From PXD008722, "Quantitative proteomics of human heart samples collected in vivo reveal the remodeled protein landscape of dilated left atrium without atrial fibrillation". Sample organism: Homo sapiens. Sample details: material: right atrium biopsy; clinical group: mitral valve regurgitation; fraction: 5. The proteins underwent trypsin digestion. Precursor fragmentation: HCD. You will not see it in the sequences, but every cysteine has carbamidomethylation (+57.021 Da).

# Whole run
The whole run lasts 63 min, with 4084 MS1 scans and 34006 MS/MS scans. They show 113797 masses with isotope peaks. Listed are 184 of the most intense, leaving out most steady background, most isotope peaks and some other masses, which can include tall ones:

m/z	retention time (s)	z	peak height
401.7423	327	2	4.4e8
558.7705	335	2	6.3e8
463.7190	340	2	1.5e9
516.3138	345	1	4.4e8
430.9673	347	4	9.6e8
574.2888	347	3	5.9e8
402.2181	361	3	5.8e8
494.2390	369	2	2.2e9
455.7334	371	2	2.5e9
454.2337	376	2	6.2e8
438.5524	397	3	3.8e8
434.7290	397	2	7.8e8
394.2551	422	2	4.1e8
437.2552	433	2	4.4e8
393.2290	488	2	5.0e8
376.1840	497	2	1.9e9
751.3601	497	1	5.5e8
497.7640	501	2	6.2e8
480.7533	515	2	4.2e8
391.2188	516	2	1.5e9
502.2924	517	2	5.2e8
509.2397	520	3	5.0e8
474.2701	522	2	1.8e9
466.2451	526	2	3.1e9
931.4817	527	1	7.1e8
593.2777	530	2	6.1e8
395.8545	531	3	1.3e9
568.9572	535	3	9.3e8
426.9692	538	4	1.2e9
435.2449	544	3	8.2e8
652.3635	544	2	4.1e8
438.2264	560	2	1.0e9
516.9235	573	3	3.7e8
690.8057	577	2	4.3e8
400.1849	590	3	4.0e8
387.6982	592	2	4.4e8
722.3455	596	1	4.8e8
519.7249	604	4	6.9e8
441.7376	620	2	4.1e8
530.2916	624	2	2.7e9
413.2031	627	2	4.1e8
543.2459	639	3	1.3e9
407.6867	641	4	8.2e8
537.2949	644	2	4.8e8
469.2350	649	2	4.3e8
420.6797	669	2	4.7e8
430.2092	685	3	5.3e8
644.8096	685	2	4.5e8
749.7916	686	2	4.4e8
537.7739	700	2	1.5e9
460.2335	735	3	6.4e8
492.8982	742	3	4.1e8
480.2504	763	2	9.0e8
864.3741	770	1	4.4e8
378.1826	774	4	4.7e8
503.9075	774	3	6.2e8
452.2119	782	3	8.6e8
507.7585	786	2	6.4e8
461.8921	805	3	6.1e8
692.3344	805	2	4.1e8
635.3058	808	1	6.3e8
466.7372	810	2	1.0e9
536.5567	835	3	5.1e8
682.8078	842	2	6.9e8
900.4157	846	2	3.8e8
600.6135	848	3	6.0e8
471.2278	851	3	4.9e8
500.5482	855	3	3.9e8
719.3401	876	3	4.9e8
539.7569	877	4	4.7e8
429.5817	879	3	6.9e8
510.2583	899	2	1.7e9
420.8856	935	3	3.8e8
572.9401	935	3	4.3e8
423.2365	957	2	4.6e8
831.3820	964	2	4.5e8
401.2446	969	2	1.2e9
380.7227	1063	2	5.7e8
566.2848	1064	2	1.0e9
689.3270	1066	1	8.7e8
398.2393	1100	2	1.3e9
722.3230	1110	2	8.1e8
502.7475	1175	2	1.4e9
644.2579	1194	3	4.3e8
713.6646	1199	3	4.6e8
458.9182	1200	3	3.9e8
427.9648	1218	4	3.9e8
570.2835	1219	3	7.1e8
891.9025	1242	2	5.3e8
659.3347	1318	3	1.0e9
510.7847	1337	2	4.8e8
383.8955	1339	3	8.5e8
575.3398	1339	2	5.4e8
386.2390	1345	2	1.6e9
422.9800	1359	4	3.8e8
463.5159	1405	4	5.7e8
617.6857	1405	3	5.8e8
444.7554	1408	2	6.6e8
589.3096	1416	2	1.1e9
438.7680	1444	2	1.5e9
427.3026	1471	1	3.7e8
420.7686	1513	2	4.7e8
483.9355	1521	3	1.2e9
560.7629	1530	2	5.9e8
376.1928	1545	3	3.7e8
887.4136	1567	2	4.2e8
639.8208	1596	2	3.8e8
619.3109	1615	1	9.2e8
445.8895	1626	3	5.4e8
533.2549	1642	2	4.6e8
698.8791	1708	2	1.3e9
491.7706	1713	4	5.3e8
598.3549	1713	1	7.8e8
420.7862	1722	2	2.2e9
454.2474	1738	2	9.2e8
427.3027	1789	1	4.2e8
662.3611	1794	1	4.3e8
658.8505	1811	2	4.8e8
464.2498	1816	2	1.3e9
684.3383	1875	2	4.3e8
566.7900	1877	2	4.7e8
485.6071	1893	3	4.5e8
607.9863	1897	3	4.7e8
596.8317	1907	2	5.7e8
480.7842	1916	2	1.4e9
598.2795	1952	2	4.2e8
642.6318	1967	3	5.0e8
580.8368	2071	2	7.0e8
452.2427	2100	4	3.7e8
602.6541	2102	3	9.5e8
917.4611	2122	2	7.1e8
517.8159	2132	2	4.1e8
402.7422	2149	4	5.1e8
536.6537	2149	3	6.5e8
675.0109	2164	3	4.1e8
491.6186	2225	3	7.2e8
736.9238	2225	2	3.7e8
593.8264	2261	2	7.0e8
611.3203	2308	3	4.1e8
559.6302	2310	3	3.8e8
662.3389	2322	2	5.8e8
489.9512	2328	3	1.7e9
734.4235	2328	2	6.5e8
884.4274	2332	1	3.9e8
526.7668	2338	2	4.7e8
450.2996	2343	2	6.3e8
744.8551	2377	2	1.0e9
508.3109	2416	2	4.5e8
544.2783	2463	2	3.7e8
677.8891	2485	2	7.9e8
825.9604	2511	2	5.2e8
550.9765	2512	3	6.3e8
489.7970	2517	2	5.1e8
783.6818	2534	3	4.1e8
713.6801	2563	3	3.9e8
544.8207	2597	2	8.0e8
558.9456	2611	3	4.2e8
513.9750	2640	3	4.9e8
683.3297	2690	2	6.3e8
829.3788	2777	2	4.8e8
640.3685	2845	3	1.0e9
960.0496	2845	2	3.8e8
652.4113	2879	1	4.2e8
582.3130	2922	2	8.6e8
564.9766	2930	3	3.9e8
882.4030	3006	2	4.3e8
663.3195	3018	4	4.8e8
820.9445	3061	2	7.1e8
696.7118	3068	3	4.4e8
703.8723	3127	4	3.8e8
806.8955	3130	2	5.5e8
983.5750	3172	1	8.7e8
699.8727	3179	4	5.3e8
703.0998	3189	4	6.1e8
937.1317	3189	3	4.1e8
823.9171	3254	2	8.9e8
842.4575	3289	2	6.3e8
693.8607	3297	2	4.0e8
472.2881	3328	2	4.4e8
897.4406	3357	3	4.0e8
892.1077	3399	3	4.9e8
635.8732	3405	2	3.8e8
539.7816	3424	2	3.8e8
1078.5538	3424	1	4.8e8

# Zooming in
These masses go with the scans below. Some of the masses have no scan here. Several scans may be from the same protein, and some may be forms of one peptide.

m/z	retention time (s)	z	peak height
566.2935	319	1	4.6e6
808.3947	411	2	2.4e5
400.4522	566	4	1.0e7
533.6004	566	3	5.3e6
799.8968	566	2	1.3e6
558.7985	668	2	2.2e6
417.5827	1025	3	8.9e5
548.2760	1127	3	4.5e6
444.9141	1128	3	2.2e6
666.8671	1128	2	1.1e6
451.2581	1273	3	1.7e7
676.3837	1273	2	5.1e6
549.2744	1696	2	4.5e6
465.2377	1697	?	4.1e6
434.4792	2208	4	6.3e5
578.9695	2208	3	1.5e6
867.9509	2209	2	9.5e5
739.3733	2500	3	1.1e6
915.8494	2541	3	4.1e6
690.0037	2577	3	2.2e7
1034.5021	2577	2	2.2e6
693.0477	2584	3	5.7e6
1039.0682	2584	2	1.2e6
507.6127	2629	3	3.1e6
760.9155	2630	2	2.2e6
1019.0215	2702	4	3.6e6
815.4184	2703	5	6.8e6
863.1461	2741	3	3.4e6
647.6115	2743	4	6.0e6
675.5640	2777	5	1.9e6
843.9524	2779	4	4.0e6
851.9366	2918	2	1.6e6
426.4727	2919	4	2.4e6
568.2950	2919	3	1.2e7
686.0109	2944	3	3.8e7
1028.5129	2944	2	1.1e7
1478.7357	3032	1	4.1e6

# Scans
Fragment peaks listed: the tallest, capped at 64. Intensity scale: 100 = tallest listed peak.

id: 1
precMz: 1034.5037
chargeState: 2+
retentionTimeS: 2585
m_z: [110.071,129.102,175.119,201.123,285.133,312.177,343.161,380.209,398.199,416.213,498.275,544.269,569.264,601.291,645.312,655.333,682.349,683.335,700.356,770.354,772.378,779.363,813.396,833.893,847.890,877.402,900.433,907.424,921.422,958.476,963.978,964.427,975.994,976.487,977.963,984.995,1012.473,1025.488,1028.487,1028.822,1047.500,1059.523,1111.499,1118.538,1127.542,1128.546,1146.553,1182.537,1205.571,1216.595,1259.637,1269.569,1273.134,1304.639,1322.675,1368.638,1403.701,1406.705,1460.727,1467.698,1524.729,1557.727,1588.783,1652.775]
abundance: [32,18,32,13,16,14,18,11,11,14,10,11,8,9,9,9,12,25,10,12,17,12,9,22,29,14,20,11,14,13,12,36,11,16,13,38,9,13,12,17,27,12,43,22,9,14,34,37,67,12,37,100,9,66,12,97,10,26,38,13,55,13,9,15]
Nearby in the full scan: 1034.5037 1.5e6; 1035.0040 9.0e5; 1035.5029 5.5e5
Annotation: y1 (175.12), y2 (312.18), y4 (498.28), y5 (645.31), y7 (877.40), y8 (964.43), y9 (1111.50), y10 (1182.54), y11 (1269.57), y12 (1368.64), y13 (1467.70), y14 (1524.73), y15 (1652.78), y18++ (977.96), b2 (201.12), b4 (416.21), b5 (544.27), b6 (601.29), b7 (700.36), y7-CH4SO (813.40), y8-CH4SO (900.43), y9-CH4SO (1047.50), y10-CH4SO (1118.54), y11-CH4SO (1205.57), y12-CH4SO (1304.64), y13-CH4SO (1403.70), y14-CH4SO (1460.73), y15-CH4SO (1588.78), b4-H2O (398.20), b7-H2O (682.35), b7-NH3 (683.34), parent-H2O++ (1025.49), H immonium (110.07)
Rank 1: LSNTQGVVSAFSTMM(ox)SVHR, probability 95%

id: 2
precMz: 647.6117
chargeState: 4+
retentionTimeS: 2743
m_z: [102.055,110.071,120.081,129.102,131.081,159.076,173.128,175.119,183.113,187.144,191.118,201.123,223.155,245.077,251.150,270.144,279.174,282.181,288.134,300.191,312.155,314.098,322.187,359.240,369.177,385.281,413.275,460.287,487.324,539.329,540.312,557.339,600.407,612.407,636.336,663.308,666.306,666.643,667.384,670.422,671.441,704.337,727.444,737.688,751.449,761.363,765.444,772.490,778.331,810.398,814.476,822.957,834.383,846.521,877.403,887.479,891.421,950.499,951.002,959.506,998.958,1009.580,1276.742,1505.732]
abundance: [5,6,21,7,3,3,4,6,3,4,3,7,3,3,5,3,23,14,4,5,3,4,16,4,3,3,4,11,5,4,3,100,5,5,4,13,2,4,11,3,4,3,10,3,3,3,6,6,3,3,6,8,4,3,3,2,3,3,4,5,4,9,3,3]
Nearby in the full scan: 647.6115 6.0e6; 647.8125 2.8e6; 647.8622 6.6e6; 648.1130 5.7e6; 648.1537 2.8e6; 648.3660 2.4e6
Annotation: y1 (175.12), y3 (359.24), y4 (460.29), y5 (557.34), y5++ (279.17), y6 (670.42), y7 (727.44), y8 (814.48), b2 (201.12), b3 (300.19), b4 (413.28), b6 (612.41), b8 (846.52), b9 (1009.58), b12 (1276.74), b13++ (667.38), b15++ (765.44), b16++ (822.96), b17++ (887.48), b19++ (959.51), y5-H2O (539.33), y5-NH3 (540.31), b2-H2O (183.11), b3-H2O (282.18), b19-H2O++ (950.50), a2 (173.13), a4 (385.28), internal-DE (245.08), internal-PTA (270.14), internal-PVD (312.16), internal-GPVD (369.18), E immonium (102.06), H immonium (110.07), b19-H2O++ M+1 (951.00)
Rank 1: VTVIKAPHYPGIGPVDESGIPTAIR, probability 99%

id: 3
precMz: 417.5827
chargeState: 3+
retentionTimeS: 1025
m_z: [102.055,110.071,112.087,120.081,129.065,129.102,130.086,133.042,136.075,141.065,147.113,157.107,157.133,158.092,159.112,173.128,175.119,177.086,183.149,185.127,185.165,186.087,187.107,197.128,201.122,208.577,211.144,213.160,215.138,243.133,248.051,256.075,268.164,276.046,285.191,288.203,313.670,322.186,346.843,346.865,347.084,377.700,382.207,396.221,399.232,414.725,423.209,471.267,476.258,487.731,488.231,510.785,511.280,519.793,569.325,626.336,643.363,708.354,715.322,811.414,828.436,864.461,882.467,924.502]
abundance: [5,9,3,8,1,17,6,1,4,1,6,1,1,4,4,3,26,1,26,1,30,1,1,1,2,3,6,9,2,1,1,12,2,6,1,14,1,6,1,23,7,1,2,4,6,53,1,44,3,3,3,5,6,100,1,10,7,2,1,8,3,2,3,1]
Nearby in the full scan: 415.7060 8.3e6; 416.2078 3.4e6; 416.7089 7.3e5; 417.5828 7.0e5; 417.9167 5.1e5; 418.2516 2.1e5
Annotation: y1 (175.12), y5 (643.36), y5++ (322.19), y7 (828.44), y7++ (414.73), y8++ (471.27), y9++ (519.79), y9+++ (346.87), y10++ (569.33), b2 (213.16), y1-H2O (157.11), y1-NH3 (158.09), y5-NH3 (626.34), y5-NH3++ (313.67), y6-NH3++ (377.70), y7-NH3 (811.41), y8-NH3 (924.50), y9-H2O++ (510.79), y9-NH3++ (511.28), a2 (185.17), internal-PI-CO (183.15), internal-GQ (186.09), internal-VP (197.13), internal-PI (211.14), internal-PIG (268.16), internal-PIGQ (396.22), R-NH3 immonium (112.09)
Rank 1: IVPIGQPSQRR, probability 95%

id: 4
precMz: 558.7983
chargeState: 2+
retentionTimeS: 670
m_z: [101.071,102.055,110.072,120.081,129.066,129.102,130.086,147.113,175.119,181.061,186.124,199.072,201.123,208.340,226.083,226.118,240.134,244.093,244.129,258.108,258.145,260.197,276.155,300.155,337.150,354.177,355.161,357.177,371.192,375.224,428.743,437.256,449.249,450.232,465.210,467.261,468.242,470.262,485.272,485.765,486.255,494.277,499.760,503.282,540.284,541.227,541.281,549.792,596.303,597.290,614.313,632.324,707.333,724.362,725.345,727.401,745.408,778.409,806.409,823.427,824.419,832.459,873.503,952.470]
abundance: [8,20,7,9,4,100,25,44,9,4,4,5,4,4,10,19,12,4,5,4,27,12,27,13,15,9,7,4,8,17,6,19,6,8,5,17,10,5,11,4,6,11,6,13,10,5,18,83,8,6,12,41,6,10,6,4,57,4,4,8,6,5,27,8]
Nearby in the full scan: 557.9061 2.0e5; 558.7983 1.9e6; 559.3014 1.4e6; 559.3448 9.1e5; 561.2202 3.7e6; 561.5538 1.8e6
Annotation: y1 (147.11), y2 (276.16), y3 (375.22), y4 (503.28), y5 (632.32), y6 (745.41), y7 (873.50), y7++ (437.26), b2 (244.09), b4 (485.27), b5 (614.31), y1-H2O (129.10), y1-NH3 (130.09), y2-H2O (258.15), y4-NH3 (486.26), y6-H2O (727.40), y7-NH3++ (428.74), y8-H2O++ (485.77), b2-H2O (226.08), b3-H2O (354.18), b3-NH3 (355.16), b4-H2O (467.26), b4-NH3 (468.24), b5-H2O (596.30), b5-NH3 (597.29), b6-H2O (724.36), b6-NH3 (725.35), b7-H2O (823.43), b7-NH3 (824.42), b8-H2O (952.47), a1 (101.07), parent-H2O++ (549.79), internal-N(deam)K (244.13), internal-EQ (258.11), internal-EQV (357.18), internal-LEQ (371.19), internal-LEQV (470.26), E immonium (102.06)
Rank 1: QN(deam)KLEQVEK, probability 55%; Q(deam)NKLEQVEK, probability 45%

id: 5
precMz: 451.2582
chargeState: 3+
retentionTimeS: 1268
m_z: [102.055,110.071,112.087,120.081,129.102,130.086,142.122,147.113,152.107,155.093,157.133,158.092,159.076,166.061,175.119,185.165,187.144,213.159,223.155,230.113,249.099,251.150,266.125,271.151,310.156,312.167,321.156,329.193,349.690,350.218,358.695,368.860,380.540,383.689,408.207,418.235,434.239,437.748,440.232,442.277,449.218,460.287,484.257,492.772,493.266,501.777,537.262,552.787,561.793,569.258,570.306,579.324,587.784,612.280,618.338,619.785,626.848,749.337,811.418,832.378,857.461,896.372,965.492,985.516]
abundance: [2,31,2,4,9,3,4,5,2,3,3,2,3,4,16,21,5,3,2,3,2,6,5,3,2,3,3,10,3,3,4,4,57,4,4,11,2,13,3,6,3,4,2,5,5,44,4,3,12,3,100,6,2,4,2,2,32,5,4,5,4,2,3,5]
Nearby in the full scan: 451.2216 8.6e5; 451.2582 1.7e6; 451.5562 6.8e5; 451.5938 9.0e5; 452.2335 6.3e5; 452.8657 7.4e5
Annotation: y1 (175.12), y3 (329.19), y4 (442.28), y7++ (437.75), y8++ (501.78), y9++ (570.31), y9+++ (380.54), y10++ (626.85), y10+++ (418.24), b2 (213.16), b3 (350.22), y1-NH3 (158.09), y3-NH3 (312.17), y7-NH3 (857.46), y8-NH3 (985.52), y8-H2O++ (492.77), y8-NH3++ (493.27), y9-NH3++ (561.79), y10-NH3++ (618.34), a2 (185.17), internal-LH-CO (223.16), internal-LH (251.15), internal-HQ (266.13), E immonium (102.06), H immonium (110.07), R-NH3 immonium (112.09), F immonium (120.08)
Rank 1: VLHQFRELPGR, probability 99%
Probable second peptide in the scan: LTGAIM(ox)HYGNMK/3 at m/z 451.22, with y1 (147.11), y4 (449.22), y5 (612.28), y6 (749.34), y7 (896.37)

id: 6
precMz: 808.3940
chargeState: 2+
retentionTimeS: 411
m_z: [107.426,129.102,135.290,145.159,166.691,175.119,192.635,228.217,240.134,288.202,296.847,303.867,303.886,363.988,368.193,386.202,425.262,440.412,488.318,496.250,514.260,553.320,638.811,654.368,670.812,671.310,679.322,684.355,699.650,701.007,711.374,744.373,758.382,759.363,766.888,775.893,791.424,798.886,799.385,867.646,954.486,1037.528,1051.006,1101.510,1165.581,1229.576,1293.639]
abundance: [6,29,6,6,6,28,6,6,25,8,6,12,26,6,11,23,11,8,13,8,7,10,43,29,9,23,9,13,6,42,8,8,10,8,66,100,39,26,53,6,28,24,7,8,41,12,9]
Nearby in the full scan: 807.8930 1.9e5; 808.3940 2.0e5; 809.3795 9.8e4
Annotation: y1 (175.12), y2 (288.20), y3 (425.26), y4 (553.32), y5 (654.37), y6 (791.42), y7 (954.49), y10 (1229.58), y11++ (679.32), b3 (386.20), b5 (514.26), y8-CH4SO (1037.53), y10-CH4SO (1165.58), y11-CH4SO (1293.64), y11-NH3++ (670.81), b2-H2O (240.13), b3-H2O (368.19), b5-H2O (496.25), parent-CH4SO++ (775.89), parent-H2O++ (798.89), parent-NH3++ (799.39), y11-NH3++ M+1 (671.31)
Rank 1: EKQGAM(ox)YHTQHLR at M+1, probability 99%

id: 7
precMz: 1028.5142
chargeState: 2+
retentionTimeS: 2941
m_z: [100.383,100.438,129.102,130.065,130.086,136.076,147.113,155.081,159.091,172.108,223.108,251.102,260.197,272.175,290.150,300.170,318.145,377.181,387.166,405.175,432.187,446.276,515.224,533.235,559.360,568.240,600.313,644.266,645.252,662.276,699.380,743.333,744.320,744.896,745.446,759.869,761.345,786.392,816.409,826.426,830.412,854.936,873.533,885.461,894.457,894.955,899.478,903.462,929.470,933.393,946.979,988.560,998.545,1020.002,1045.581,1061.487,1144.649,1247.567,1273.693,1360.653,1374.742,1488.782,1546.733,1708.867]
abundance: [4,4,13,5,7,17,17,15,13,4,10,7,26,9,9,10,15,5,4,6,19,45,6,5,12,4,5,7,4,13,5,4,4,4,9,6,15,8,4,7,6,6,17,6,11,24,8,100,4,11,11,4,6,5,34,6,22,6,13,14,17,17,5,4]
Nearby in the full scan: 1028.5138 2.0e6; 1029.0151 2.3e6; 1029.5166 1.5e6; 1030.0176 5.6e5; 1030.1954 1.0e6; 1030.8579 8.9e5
Annotation: y1 (147.11), y2 (260.20), y3 (446.28), y4 (559.36), y6 (873.53), y7 (988.56), y8 (1045.58), y9 (1144.65), y10 (1273.69), y11 (1374.74), y12 (1488.78), y12++ (744.90), y13++ (826.43), y14 (1708.87), y14++ (854.94), y15++ (903.46), y16++ (946.98), b2 (251.10), b4 (405.18), b5 (568.24), y1-H2O (129.10), y1-NH3 (130.09), y15-H2O++ (894.46), y15-NH3++ (894.96), b4-H2O (387.17), a2 (223.11), a4 (377.18), parent-NH3++ (1020.00), internal-PG (155.08), internal-WI-CO (272.18), internal-WI (300.17), internal-PGY (318.15), internal-PGYN (432.19), internal-PGYNT (533.24), internal-PGYNTE (662.28), Y immonium (136.08), W immonium (159.09)
Rank 1: YSPGYNTEVGDKWIWLK, probability 99%

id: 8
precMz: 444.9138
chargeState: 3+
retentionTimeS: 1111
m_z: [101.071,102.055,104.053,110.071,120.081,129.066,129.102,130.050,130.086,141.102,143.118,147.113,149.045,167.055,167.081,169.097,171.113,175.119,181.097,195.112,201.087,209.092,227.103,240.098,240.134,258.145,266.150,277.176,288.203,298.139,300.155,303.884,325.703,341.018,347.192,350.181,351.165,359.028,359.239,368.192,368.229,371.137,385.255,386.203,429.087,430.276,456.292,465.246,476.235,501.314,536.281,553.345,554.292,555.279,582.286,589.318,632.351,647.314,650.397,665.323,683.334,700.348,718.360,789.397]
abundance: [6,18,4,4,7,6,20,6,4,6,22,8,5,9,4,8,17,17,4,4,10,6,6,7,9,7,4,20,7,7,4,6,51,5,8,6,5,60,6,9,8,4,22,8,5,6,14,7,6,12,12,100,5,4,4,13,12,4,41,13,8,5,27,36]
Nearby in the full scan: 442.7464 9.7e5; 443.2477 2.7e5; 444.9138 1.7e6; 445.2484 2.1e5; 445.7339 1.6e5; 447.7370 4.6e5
Annotation: y1 (175.12), y2 (288.20), y3 (385.26), y4 (456.29), y5 (553.35), y5++ (277.18), y6 (650.40), y6++ (325.70), b2 (258.15), b3 (386.20), b5 (554.29), b6 (683.33), y3-NH3 (368.23), b2-H2O (240.13), b3-H2O (368.19), b4-H2O (465.25), b5-H2O (536.28), b6-H2O (665.32), a1 (102.06), internal-PA-CO (141.10), internal-PA (169.10), internal-PP (195.11), internal-AE (201.09), internal-EP-H2O (209.09), internal-EP (227.10), internal-PPA (266.15), internal-PAE (298.14), Q immonium (101.07)
Rank 1: EKQPAEPPAPLR, probability 99%

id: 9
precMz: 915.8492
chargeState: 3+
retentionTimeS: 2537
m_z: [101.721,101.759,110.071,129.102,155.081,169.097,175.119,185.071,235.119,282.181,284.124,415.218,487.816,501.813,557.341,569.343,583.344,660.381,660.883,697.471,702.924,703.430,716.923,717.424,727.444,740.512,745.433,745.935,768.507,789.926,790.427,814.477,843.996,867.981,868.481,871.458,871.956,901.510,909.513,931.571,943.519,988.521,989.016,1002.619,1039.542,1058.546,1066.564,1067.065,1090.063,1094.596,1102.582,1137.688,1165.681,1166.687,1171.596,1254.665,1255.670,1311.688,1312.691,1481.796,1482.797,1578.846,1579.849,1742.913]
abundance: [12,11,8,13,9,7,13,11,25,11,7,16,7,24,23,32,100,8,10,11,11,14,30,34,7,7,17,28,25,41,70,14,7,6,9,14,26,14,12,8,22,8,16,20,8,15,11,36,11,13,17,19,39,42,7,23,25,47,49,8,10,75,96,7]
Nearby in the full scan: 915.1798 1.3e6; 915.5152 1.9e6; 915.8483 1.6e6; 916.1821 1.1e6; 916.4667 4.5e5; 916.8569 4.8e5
Annotation: y1 (175.12), y5 (557.34), y7 (727.44), y8 (814.48), y9 (943.52), y10 (1058.55), y12 (1254.67), y13 (1311.69), y15 (1481.80), y16 (1578.85), y16++ (789.93), y17++ (871.46), y19++ (988.52), b6 (697.47), b7 (768.51), b9 (1002.62), b9++ (501.81), b10 (1165.68), b10++ (583.34), b12++ (660.38), b13++ (716.92), b14++ (745.43), a7 (740.51), a10 (1137.69), internal-PG (155.08), internal-AP (169.10), internal-PH (235.12), H immonium (110.07), b12++ M+1 (660.88), b13++ M+1 (717.42), b14++ M+1 (745.94), y16++ M+1 (790.43), y17++ M+1 (871.96), y19++ M+1 (989.02), b10 M+1 (1166.69), y12 M+1 (1255.67), y13 M+1 (1312.69), y15 M+1 (1482.80), y16 M+1 (1579.85)
Rank 1: RVTVIKAPHYPGIGPVDESGIPTAIR at M+2, probability 99%

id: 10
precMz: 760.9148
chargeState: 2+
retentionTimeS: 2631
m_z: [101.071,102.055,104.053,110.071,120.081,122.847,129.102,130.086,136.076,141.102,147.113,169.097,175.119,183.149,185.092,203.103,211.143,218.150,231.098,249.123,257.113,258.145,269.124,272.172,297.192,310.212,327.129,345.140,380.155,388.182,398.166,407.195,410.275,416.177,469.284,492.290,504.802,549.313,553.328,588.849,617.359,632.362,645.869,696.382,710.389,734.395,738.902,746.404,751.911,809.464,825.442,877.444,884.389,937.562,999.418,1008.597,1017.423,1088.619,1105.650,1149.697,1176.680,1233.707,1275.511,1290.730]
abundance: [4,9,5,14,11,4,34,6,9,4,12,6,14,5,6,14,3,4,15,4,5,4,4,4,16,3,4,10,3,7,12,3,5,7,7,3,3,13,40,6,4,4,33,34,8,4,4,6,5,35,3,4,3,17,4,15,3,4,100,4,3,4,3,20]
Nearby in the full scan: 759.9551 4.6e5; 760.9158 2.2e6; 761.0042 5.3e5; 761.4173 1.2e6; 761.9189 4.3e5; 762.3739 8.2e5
Annotation: y1 (175.12), y4 (492.29), y5 (549.31), y6 (696.38), y7 (809.46), y8 (937.56), y8++ (469.28), y9 (1008.60), y9++ (504.80), y10 (1105.65), y10++ (553.33), y11 (1176.68), y11++ (588.85), y12 (1233.71), y12++ (617.36), y13 (1290.73), y13++ (645.87), y14++ (710.39), b2 (231.10), b4 (345.14), b5 (416.18), b9 (825.44), y10-NH3 (1088.62), b4-H2O (327.13), b5-H2O (398.17), a2 (203.10), a5 (388.18), parent-H2O++ (751.91), internal-AP-CO (141.10), internal-AP (169.10), internal-PAK (297.19), internal-PAKL (410.28), E immonium (102.06), F immonium (120.08)
Rank 1: TEGGAPAKLFGFVAR, probability 99%

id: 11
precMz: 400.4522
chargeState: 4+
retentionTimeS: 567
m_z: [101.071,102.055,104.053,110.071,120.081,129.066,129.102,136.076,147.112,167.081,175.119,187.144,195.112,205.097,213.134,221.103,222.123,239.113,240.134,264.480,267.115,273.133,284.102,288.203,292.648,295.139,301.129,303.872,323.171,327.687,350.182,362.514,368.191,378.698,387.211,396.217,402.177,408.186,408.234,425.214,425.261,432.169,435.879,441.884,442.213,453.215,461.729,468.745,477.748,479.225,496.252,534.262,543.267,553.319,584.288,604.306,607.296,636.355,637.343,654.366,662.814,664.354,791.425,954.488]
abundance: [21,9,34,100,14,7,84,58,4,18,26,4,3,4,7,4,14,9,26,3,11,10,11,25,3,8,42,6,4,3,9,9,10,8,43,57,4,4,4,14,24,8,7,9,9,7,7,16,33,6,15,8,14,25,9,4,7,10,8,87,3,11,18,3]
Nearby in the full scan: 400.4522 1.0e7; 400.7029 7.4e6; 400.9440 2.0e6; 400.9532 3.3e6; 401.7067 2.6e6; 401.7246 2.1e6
Annotation: y1 (175.12), y2 (288.20), y3 (425.26), y3++ (213.13), y4 (553.32), y5 (654.37), y5++ (327.69), y6 (791.43), y6++ (396.22), y6+++ (264.48), y7 (954.49), y7++ (477.75), y8++ (543.27), y8+++ (362.51), y10++ (607.30), y3-NH3 (408.23), y5-H2O (636.36), y5-NH3 (637.34), y6-H2O++ (387.21), y7-H2O++ (468.75), y8-H2O++ (534.26), y11-NH3++ (662.81), b2-H2O (240.13), b3-H2O (368.19), b4-H2O (425.21), b5-H2O (496.25), a1 (102.06), internal-GA (129.07), internal-HT-H2O (221.10), internal-HT (239.11), internal-YH-CO (273.13), internal-YH (301.13), internal-YHT (402.18), internal-MYH (432.17), Q immonium (101.07), M immonium (104.05), H immonium (110.07), Y immonium (136.08)
Rank 1: EKQGAMYHTQHLR, probability 99%

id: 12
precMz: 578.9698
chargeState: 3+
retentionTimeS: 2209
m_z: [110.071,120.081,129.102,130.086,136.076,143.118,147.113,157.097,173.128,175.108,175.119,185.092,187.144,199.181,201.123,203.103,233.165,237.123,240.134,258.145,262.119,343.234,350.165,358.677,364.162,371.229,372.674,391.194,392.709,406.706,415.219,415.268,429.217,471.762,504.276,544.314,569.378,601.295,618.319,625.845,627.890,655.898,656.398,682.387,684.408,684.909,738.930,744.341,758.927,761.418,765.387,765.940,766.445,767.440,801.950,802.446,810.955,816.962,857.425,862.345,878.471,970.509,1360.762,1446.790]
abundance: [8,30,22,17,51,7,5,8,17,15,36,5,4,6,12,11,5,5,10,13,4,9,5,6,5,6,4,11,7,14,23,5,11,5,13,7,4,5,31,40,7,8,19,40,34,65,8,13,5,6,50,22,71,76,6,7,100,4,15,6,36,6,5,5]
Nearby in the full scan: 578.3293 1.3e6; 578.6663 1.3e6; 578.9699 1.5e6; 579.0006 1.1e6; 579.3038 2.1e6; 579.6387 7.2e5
Annotation: y1 (175.12), y3 (391.19), y4 (504.28), y5 (618.32), y6 (765.39), y7 (878.47), b7 (744.34), b7++ (372.67), b8 (857.43), b8++ (429.22), b9 (970.51), y5-NH3 (601.30), b7-NH3++ (364.16), H immonium (110.07), F immonium (120.08), Y immonium (136.08)
Rank 1: SKHGGNYLLFNLSER, probability 99%

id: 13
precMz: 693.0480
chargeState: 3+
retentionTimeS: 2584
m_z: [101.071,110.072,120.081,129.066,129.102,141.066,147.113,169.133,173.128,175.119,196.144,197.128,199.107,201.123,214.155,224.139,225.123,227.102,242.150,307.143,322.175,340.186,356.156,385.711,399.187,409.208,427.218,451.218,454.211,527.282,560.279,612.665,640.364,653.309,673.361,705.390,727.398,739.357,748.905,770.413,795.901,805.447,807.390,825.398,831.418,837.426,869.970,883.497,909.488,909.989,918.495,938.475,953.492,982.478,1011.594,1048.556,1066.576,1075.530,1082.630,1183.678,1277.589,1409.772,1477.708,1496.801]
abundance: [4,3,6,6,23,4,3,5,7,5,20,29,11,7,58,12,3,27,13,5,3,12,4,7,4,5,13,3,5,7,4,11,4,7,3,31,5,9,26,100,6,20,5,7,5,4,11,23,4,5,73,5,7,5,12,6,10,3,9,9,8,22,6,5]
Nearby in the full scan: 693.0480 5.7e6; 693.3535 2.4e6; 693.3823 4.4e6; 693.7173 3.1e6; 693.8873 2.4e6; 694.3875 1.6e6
Annotation: y1 (175.12), y4 (560.28), y5 (673.36), y6 (770.41), y6++ (385.71), y7 (883.50), y8 (1011.59), y9 (1082.63), y10 (1183.68), y12 (1409.77), y12++ (705.39), y13 (1496.80), y13++ (748.91), y14++ (805.45), y15++ (869.97), y16++ (918.50), y16+++ (612.67), b2 (242.15), y16-H2O++ (909.49), y16-NH3++ (909.99), b2-H2O (224.14), b2-NH3 (225.12), b3-NH3 (322.18), b4-NH3 (451.22), a1 (101.07), a2 (214.16), internal-PE-CO (199.11), internal-PE (227.10), internal-LPE (340.19), internal-PETA (399.19), internal-PELS (427.22), internal-PETAK (527.28), internal-PETAKI (640.36)
Rank 1: QLPELSPETAKIPLQQER, probability 99%
Probable second peptide in the scan: ISNTAISISDHTALAQFCK/3 at m/z 693.02, with y1 (147.11), b2 (201.12), y2 (307.14), y3 (454.21), y5 (653.31), y7 (837.43), y8 (938.48), y9 (1075.53), y11 (1277.59), y13 (1477.71)

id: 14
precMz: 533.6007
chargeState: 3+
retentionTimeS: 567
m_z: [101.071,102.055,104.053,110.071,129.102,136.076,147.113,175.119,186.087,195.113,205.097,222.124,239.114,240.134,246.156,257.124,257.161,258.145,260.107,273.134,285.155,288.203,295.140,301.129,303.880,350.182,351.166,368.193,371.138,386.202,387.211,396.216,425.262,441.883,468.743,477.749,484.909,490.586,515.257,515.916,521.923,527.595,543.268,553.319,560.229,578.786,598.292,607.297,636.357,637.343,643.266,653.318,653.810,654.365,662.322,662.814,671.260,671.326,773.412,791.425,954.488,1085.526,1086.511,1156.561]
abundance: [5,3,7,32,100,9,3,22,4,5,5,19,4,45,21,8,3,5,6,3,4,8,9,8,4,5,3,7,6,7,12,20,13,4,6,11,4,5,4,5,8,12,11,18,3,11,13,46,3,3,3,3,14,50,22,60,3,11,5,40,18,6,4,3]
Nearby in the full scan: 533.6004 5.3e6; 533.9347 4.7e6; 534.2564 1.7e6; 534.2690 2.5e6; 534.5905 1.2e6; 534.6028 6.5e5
Same neutral mass as scan 11, at another charge and at about the same time. Recurring here: that scan's y4, y5, y6, y6++, y7, y7++, y8++ and y10++.
Annotation: y1 (175.12), y2 (288.20), y3 (425.26), y4 (553.32), y5 (654.37), y6 (791.43), y6++ (396.22), y7 (954.49), y7++ (477.75), y8 (1085.53), y8++ (543.27), y9 (1156.56), y9++ (578.79), y10++ (607.30), y11++ (671.33), y12+++ (490.59), b2 (258.15), b3 (386.20), y5-H2O (636.36), y5-NH3 (637.34), y6-H2O (773.41), y6-H2O++ (387.21), y7-H2O++ (468.74), y10-H2O++ (598.29), y11-H2O++ (662.32), y11-NH3++ (662.81), b2-H2O (240.13), b3-H2O (368.19), a1 (102.06), parent-H2O+++ (527.60), internal-QG (186.09), internal-HT (239.11), internal-QGA (257.12), internal-KQ (257.16), internal-GAM (260.11), internal-YH-CO (273.13), internal-YH (301.13), Q immonium (101.07), M immonium (104.05), H immonium (110.07), Y immonium (136.08)
Rank 1: EKQGAMYHTQHLR, probability 99%

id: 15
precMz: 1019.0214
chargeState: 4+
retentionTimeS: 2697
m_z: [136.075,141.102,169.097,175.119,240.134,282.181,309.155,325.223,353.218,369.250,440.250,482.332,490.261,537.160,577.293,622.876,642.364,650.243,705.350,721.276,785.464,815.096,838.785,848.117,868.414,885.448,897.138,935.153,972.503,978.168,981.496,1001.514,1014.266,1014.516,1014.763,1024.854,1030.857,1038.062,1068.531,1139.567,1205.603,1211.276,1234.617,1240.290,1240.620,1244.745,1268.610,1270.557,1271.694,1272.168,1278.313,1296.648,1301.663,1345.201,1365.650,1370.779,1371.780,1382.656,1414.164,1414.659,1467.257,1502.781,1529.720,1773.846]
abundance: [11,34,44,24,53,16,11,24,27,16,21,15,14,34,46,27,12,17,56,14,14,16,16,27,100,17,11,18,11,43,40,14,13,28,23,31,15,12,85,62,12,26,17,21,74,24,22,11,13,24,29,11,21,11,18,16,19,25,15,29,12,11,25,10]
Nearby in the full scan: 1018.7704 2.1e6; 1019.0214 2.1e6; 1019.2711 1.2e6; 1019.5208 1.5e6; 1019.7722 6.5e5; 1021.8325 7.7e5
Annotation: y1 (175.12), y4 (490.26), y5 (577.29), y6 (705.35), y7 (868.41), y8 (981.50), y9 (1068.53), y10 (1139.57), y11 (1268.61), y12 (1382.66), y13 (1529.72), y25++ (1414.16), y32+++ (1211.28), y33+++ (1240.29), y35+++ (1301.66), b2 (169.10), b3 (240.13), b4 (353.22), b5 (440.25), b12 (1244.75), b12++ (622.88), b15++ (785.46), b19++ (1038.06), b23+++ (815.10), b24+++ (848.12), b25++ (1345.20), b25+++ (897.14), b26+++ (935.15), b27+++ (978.17), b29+++ (1030.86), a2 (141.10), a4 (325.22), parent-NH3++++ (1014.27), internal-PAL (282.18), Y immonium (136.08), parent-NH3++++ M+1 (1014.52), parent-NH3++++ M+2 (1014.76), y33+++ M+1 (1240.62), y25++ M+1 (1414.66)
Rank 1: APALSPTRPPKKPLDYVQDHSSGVFNEASLYQSSIDR at M+2, probability 99%

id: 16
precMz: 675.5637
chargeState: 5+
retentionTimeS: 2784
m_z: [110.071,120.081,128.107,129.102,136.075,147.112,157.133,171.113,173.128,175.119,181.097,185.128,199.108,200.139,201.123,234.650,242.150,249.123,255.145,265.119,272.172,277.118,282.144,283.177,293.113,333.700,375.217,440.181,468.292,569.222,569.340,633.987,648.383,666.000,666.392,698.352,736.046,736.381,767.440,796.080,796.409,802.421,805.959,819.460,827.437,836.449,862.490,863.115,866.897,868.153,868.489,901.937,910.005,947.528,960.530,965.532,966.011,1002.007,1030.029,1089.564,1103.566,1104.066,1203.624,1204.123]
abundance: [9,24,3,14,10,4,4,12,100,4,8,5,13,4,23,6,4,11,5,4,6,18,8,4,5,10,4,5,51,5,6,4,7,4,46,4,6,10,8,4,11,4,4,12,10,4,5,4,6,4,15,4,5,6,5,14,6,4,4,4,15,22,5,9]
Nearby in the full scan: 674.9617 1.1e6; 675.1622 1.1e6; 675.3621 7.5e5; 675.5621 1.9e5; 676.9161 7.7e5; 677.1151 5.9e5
Annotation: y1 (175.12), y2 (272.17), y4 (468.29), y4++ (234.65), y5 (569.34), y6 (666.39), y6++ (333.70), y7 (767.44), y8 (868.49), y9 (965.53), y17++ (960.53), y24+++ (868.15), b2 (201.12), b21++ (1203.62), y2-NH3 (255.15), y6-H2O (648.38), y7-H2O++ (375.22), y9-H2O (947.53), y15-NH3++ (819.46), a2 (173.13), internal-PT-CO (171.11), internal-PT-H2O (181.10), internal-PT (199.11), internal-LQ (242.15), internal-FE-CO (249.12), internal-EY-CO (265.12), internal-FE (277.12), internal-PGK (283.18), internal-EY (293.11), internal-FEY (440.18), internal-FEYE (569.22), H immonium (110.07), F immonium (120.08), Y immonium (136.08), b21++ M+1 (1204.12)
Rank 1: SIFEYEPGKSSILQHERPPPLPTTPTPVPR at M+3, probability 90%

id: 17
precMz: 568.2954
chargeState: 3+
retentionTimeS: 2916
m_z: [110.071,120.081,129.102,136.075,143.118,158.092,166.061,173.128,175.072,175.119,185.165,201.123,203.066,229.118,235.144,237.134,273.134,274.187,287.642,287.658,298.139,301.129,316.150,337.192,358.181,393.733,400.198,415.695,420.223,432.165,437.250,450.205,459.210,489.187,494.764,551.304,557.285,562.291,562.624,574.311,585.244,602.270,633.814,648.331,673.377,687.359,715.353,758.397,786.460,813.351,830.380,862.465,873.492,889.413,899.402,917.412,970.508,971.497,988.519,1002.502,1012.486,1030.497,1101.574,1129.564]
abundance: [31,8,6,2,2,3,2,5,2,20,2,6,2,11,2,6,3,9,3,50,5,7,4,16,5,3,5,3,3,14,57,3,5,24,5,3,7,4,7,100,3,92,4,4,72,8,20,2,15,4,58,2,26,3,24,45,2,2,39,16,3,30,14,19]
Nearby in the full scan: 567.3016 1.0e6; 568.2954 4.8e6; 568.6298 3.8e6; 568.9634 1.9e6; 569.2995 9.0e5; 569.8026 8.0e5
Annotation: y1 (175.12), y2 (274.19), y3 (437.25), y4 (574.31), y4++ (287.66), y5 (673.38), y5++ (337.19), y6 (786.46), y6++ (393.73), y7 (873.49), y8 (988.52), y8++ (494.76), y9++ (551.30), b3 (432.17), b4 (489.19), b5 (602.27), b6 (715.35), b6++ (358.18), b7 (830.38), b7++ (415.70), b8 (917.41), b8++ (459.21), b9 (1030.50), b10 (1129.56), b11++ (633.81), y1-NH3 (158.09), y3-NH3 (420.22), y4-NH3 (557.29), y8-H2O (970.51), y8-NH3 (971.50), b5-NH3 (585.24), b7-NH3 (813.35), b8-H2O (899.40), b8-H2O++ (450.21), b9-H2O (1012.49), a6 (687.36), a8 (889.41), a9 (1002.50), a10 (1101.57), parent-H2O+++ (562.29), internal-SL-CO (173.13), internal-DS-CO (175.07), internal-SL (201.12), internal-DS (203.07), internal-ID (229.12), internal-VH (237.13), internal-HY-CO (273.13), internal-IDS-H2O (298.14), internal-HY (301.13), internal-IDS (316.15), internal-VHY (400.20), H immonium (110.07), Y immonium (136.08), parent-H2O+++ M+1 (562.62)
Rank 1: RCDGLIDSLVHYVR, probability 99%

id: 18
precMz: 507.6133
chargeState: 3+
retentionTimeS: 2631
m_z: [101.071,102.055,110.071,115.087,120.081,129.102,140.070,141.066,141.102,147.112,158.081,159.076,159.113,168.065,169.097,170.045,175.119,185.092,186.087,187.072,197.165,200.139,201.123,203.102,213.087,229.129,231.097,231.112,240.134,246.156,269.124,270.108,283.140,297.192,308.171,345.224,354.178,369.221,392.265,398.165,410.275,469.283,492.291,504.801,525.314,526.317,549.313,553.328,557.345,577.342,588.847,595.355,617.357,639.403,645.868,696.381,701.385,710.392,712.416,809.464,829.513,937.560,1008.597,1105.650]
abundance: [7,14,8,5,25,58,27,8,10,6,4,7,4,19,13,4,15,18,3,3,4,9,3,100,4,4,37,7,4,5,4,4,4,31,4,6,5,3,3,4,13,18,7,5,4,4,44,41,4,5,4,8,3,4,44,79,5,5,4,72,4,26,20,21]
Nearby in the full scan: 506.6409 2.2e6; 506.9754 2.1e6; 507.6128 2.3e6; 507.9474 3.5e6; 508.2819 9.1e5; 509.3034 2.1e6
Same neutral mass as scan 10, in a different charge state and at about the same time. Recurring here: that scan's y9, y9++, y10, y10++, y11++, y12++, y13++ and y14++.
Annotation: y1 (175.12), y2 (246.16), y3 (345.22), y4 (492.29), y5 (549.31), y6 (696.38), y7 (809.46), y8 (937.56), y8++ (469.28), y9 (1008.60), y9++ (504.80), y10 (1105.65), y10++ (553.33), y11++ (588.85), y12++ (617.36), y13++ (645.87), y14++ (710.39), b2 (231.10), y2-NH3 (229.13), y14-H2O++ (701.39), b2-H2O (213.09), b3-H2O (270.11), b5-H2O (398.17), a2 (203.10), internal-AP-CO (141.10), internal-EG-CO (159.08), internal-AP (169.10), internal-GGA (186.09), internal-EG (187.07), internal-AK (200.14), internal-APA (240.13), internal-GGAP (283.14), internal-PAK (297.19), internal-PAKL (410.28), internal-PAKLF (557.35), E immonium (102.06), F immonium (120.08)
Rank 1: TEGGAPAKLFGFVAR, probability 99%

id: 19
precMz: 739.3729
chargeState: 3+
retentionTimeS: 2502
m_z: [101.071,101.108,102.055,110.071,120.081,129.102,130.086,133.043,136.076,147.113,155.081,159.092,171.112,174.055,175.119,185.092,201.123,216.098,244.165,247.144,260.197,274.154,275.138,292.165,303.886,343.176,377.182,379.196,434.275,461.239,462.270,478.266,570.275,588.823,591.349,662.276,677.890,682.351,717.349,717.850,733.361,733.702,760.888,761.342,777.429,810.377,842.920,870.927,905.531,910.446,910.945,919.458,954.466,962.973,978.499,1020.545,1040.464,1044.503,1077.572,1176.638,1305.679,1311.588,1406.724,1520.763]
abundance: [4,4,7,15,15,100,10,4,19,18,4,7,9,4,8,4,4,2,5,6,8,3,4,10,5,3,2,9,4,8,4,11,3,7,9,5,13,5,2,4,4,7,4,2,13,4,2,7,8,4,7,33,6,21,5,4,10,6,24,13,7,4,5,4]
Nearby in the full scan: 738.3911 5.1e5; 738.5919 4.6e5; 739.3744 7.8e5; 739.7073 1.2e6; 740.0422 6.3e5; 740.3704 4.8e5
Annotation: y1 (147.11), y2 (260.20), y3 (478.27), y4 (591.35), y5 (777.43), y7 (1020.55), y8 (1077.57), y9 (1176.64), y9++ (588.82), y10 (1305.68), y11 (1406.72), y12 (1520.76), y12++ (760.89), y14++ (870.93), y15++ (919.46), y16++ (962.97), y17++ (1044.50), b2 (292.17), b3 (379.20), b7 (810.38), b9 (1040.46), b10++ (570.28), b12 (1311.59), y1-H2O (129.10), y1-NH3 (130.09), y3-NH3 (461.24), y15-H2O++ (910.45), y15-NH3++ (910.95), y16-NH3++ (954.47), b2-H2O (274.15), b2-NH3 (275.14), a1 (101.11), parent-H2O+++ (733.36), parent-NH3+++ (733.70), internal-PG (155.08), internal-SP (185.09), internal-NT (216.10), internal-PGYNTE (662.28), E immonium (102.06), Y immonium (136.08), W immonium (159.09)
Rank 1: KYSPGYNTEVGDKWIW(diox)LK, probability 90%

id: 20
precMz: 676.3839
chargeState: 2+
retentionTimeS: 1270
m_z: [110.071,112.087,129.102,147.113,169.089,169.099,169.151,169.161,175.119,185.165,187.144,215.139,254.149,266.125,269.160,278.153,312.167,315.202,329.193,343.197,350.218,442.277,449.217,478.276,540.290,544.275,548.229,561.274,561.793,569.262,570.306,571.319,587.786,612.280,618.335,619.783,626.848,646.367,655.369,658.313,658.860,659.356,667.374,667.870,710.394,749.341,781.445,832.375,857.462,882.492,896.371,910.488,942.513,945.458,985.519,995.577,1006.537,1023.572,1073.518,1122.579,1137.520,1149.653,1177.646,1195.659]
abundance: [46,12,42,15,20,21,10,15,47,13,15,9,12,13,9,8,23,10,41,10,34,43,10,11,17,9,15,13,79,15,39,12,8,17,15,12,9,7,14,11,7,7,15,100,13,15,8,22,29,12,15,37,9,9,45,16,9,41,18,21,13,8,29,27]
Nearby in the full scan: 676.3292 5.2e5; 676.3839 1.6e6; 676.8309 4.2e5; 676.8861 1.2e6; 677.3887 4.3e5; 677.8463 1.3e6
Same neutral mass as scan 5, at another charge and at about the same time. The peaks in common include that scan's b3, y1, y3, y4, y9++ and y10++.
Annotation: y1 (175.12), y3 (329.19), y4 (442.28), y5 (571.32), y9++ (570.31), y10++ (626.85), b3 (350.22), b4 (478.28), b6 (781.45), b7 (910.49), b8 (1023.57), b10 (1177.65), y3-NH3 (312.17), y6-NH3 (710.39), y7-NH3 (857.46), y8-NH3 (985.52), y9-NH3 (1122.58), y9-NH3++ (561.79), y10-NH3++ (618.34), b8-NH3 (1006.54), a2 (185.17), a7 (882.49), a8 (995.58), a10 (1149.65), parent-H2O++ (667.37), parent-NH3++ (667.87), internal-HQ (266.13), internal-QFRE (561.27), H immonium (110.07), R-NH3 immonium (112.09)
Rank 1: VLHQFRELPGR, probability 99%

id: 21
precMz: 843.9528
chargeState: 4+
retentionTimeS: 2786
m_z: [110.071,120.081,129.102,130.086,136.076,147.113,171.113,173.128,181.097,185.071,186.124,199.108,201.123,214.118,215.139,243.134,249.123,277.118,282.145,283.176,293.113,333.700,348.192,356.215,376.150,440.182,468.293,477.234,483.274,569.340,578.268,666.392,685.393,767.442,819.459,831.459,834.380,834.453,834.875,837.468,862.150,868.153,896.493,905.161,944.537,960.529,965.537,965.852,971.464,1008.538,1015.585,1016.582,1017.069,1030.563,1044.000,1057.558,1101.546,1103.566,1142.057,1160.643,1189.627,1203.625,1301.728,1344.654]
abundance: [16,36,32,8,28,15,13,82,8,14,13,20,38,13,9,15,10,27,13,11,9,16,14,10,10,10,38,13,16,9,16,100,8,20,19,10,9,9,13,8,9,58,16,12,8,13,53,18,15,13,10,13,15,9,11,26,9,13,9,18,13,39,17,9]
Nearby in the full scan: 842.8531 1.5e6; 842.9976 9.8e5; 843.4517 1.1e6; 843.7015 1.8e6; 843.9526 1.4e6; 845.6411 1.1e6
Annotation: y3++ (186.12), y4 (468.29), y5 (569.34), y6 (666.39), y6++ (333.70), y7 (767.44), y9 (965.54), y9++ (483.27), y13++ (685.39), y16++ (896.49), y17++ (960.53), y18++ (1017.07), y21++ (1160.64), y24++ (1301.73), y24+++ (868.15), y27+++ (1008.54), y28+++ (1057.56), b2 (201.12), b3 (348.19), b4 (477.23), b21++ (1203.63), y15-NH3++ (819.46), a2 (173.13), internal-PT-CO (171.11), internal-PT-H2O (181.10), internal-PT (199.11), internal-FE-CO (249.12), internal-FE (277.12), internal-PGK (283.18), internal-EY (293.11), internal-FEY (440.18), H immonium (110.07), F immonium (120.08), Y immonium (136.08)
Rank 1: SIFEYEPGKSSILQHERPPPLPTTPTPVPR at M+2, probability 99%

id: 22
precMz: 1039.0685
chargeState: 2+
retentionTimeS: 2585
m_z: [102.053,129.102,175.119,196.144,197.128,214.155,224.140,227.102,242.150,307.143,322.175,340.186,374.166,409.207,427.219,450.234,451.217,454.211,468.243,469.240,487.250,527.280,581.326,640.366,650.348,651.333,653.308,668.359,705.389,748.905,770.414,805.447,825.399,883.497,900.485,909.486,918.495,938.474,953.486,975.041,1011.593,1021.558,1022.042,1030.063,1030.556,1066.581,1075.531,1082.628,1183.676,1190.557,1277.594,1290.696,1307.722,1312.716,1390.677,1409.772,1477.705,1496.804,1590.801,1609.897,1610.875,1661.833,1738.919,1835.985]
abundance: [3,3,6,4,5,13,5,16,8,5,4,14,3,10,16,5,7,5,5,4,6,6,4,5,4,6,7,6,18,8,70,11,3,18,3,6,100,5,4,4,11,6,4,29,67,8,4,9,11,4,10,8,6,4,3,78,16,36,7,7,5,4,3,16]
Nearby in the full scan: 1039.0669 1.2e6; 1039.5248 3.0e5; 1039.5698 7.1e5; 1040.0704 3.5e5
Same neutral mass as scan 13, in a different charge state and at about the same time. Shared peaks include scan 13's y9, y10, y12, y12++, y13, y13++, y14++ and y16++.
Annotation: y1 (175.12), y6 (770.41), y7 (883.50), y8 (1011.59), y9 (1082.63), y10 (1183.68), y11 (1312.72), y12 (1409.77), y12++ (705.39), y13 (1496.80), y13++ (748.91), y14 (1609.90), y14++ (805.45), y15 (1738.92), y16 (1835.99), y16++ (918.50), y17++ (975.04), b2 (242.15), b4 (468.24), b5 (581.33), b6 (668.36), b12 (1307.72), y16-H2O++ (909.49), b2-H2O (224.14), b3-NH3 (322.18), b4-H2O (450.23), b4-NH3 (451.22), b6-H2O (650.35), b6-NH3 (651.33), b12-NH3 (1290.70), a2 (214.16), a6 (640.37), parent-H2O++ (1030.06), parent-NH3++ (1030.56), internal-PE (227.10), internal-LPE (340.19), internal-PELS (427.22), internal-PETAK (527.28)
Rank 1: QLPELSPETAKIPLQQER, probability 99%

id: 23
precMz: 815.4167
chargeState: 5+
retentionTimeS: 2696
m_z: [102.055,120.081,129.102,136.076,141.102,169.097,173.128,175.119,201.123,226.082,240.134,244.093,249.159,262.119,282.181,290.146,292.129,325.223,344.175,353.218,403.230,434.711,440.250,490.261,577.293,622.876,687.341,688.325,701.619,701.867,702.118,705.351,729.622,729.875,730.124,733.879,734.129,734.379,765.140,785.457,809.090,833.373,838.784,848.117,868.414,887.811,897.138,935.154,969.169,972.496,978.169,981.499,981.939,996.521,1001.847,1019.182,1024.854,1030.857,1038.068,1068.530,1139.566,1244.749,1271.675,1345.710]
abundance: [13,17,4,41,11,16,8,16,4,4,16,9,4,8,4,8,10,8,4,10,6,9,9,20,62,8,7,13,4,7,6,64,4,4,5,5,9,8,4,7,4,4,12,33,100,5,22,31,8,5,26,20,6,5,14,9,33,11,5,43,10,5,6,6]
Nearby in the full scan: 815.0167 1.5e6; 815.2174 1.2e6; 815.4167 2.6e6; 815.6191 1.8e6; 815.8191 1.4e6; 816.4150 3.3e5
Annotation: y1 (175.12), y2 (290.15), y3 (403.23), y4 (490.26), y5 (577.29), y6 (705.35), y7 (868.41), y7++ (434.71), y8 (981.50), y9 (1068.53), y10 (1139.57), b2 (169.10), b3 (240.13), b4 (353.22), b5 (440.25), b12 (1244.75), b12++ (622.88), b15++ (785.46), b19++ (1038.07), b24++ (1271.68), b24+++ (848.12), b25+++ (897.14), b26+++ (935.15), b27+++ (978.17), b28+++ (1001.85), b29+++ (1030.86), y6-H2O (687.34), y6-NH3 (688.33), y6-H2O++ (344.18), a2 (141.10), a4 (325.22), internal-LS-CO (173.13), internal-LS (201.12), internal-QD (244.09), internal-FN (262.12), internal-PAL (282.18), internal-YQ (292.13), E immonium (102.06), F immonium (120.08), Y immonium (136.08)
Rank 1: APALSPTRPPKKPLDYVQDHSSGVFNEASLYQSSIDR at M+2, probability 50%; APALSPTRPPKKPLDYVQDHSSGVFN(deam)EASLYQSSIDR at M+1, probability 45%

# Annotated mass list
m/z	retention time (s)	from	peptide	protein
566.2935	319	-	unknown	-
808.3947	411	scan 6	EKQGAM(ox)YHTQHLR at M+1	TNS1
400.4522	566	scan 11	EKQGAMYHTQHLR	TNS1
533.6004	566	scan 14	EKQGAMYHTQHLR	TNS1
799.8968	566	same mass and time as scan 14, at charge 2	EKQGAMYHTQHLR	TNS1
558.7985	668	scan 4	QN(deam)KLEQVEK (site uncertain)	ATP5PO
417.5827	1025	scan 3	IVPIGQPSQRR	TNS1
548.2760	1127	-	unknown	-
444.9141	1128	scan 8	EKQPAEPPAPLR	TNS1
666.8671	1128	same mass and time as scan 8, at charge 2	EKQPAEPPAPLR	TNS1
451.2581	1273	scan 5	VLHQFRELPGR	NDUFA10
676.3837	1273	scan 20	VLHQFRELPGR	NDUFA10
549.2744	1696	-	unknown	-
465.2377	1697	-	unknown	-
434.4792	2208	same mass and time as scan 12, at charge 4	SKHGGNYLLFNLSER	TNS1
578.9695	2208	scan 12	SKHGGNYLLFNLSER	TNS1
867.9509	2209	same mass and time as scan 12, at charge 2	SKHGGNYLLFNLSER	TNS1
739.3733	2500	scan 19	KYSPGYNTEVGDKWIW(diox)LK	NDUFA10
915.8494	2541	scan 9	RVTVIKAPHYPGIGPVDESGIPTAIR at M+2	SORBS2 (or a close relative)
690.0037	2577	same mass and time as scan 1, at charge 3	LSNTQGVVSAFSTMM(ox)SVHR	ATP5PO
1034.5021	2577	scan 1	LSNTQGVVSAFSTMM(ox)SVHR	ATP5PO
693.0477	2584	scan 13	QLPELSPETAKIPLQQER	SORBS2
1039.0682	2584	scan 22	QLPELSPETAKIPLQQER	SORBS2
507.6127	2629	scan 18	TEGGAPAKLFGFVAR	TNS1
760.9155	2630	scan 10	TEGGAPAKLFGFVAR	TNS1
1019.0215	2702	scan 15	APALSPTRPPKKPLDYVQDHSSGVFNEASLYQSSIDR at M+2	SORBS2 (or a close relative)
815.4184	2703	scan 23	APALSPTRPPKKPLDYVQDHSSGVFNEASLYQSSIDR at M+2 (uncertain)	SORBS2 (or a close relative)
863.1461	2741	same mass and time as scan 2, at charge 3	VTVIKAPHYPGIGPVDESGIPTAIR	SORBS2 (or a close relative)
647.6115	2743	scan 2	VTVIKAPHYPGIGPVDESGIPTAIR	SORBS2 (or a close relative)
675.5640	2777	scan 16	SIFEYEPGKSSILQHERPPPLPTTPTPVPR at M+3	SORBS2 (or a close relative)
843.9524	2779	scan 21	SIFEYEPGKSSILQHERPPPLPTTPTPVPR at M+2	SORBS2 (or a close relative)
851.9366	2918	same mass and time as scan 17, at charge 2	RCDGLIDSLVHYVR	PKP2
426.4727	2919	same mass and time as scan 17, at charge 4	RCDGLIDSLVHYVR	PKP2
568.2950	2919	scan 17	RCDGLIDSLVHYVR	PKP2
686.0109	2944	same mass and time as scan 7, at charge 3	YSPGYNTEVGDKWIWLK	NDUFA10
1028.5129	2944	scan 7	YSPGYNTEVGDKWIWLK	NDUFA10
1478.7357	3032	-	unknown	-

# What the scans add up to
- Scans 1 and 4: 2 peptides of ATP synthase peripheral stalk subunit OSCP, mitochondrial (ATP5PO, P48047). These scans cover residues 52-60 and 118-136 of its 213 residues.
- Scans 2, 9, 13, 15, 16, 21, 22 and 23: 5 peptides of Isoform 10 of Sorbin and SH3 domain-containing protein 2 (SORBS2, O94875-10). These scans cover residues 131-148, 242-267, 390-419 and 453-489 of its 824 residues. 4 of the peptides could also come from a close relative.
- Scans 3, 6, 8, 10, 11, 12, 14 and 18: 5 peptides of Tensin-1 (TNS1, Q9HBL0). These scans cover residues 174-188, 279-289, 577-589, 1008-1019 and 1785-1799 of its 1839 residues.
- Scans 5, 7, 19 and 20: 3 peptides of NADH dehydrogenase [ubiquinone] 1 alpha subcomplex subunit 10, mitochondrial (NDUFA10, O95299). These scans cover residues 327-355 of its 355 residues.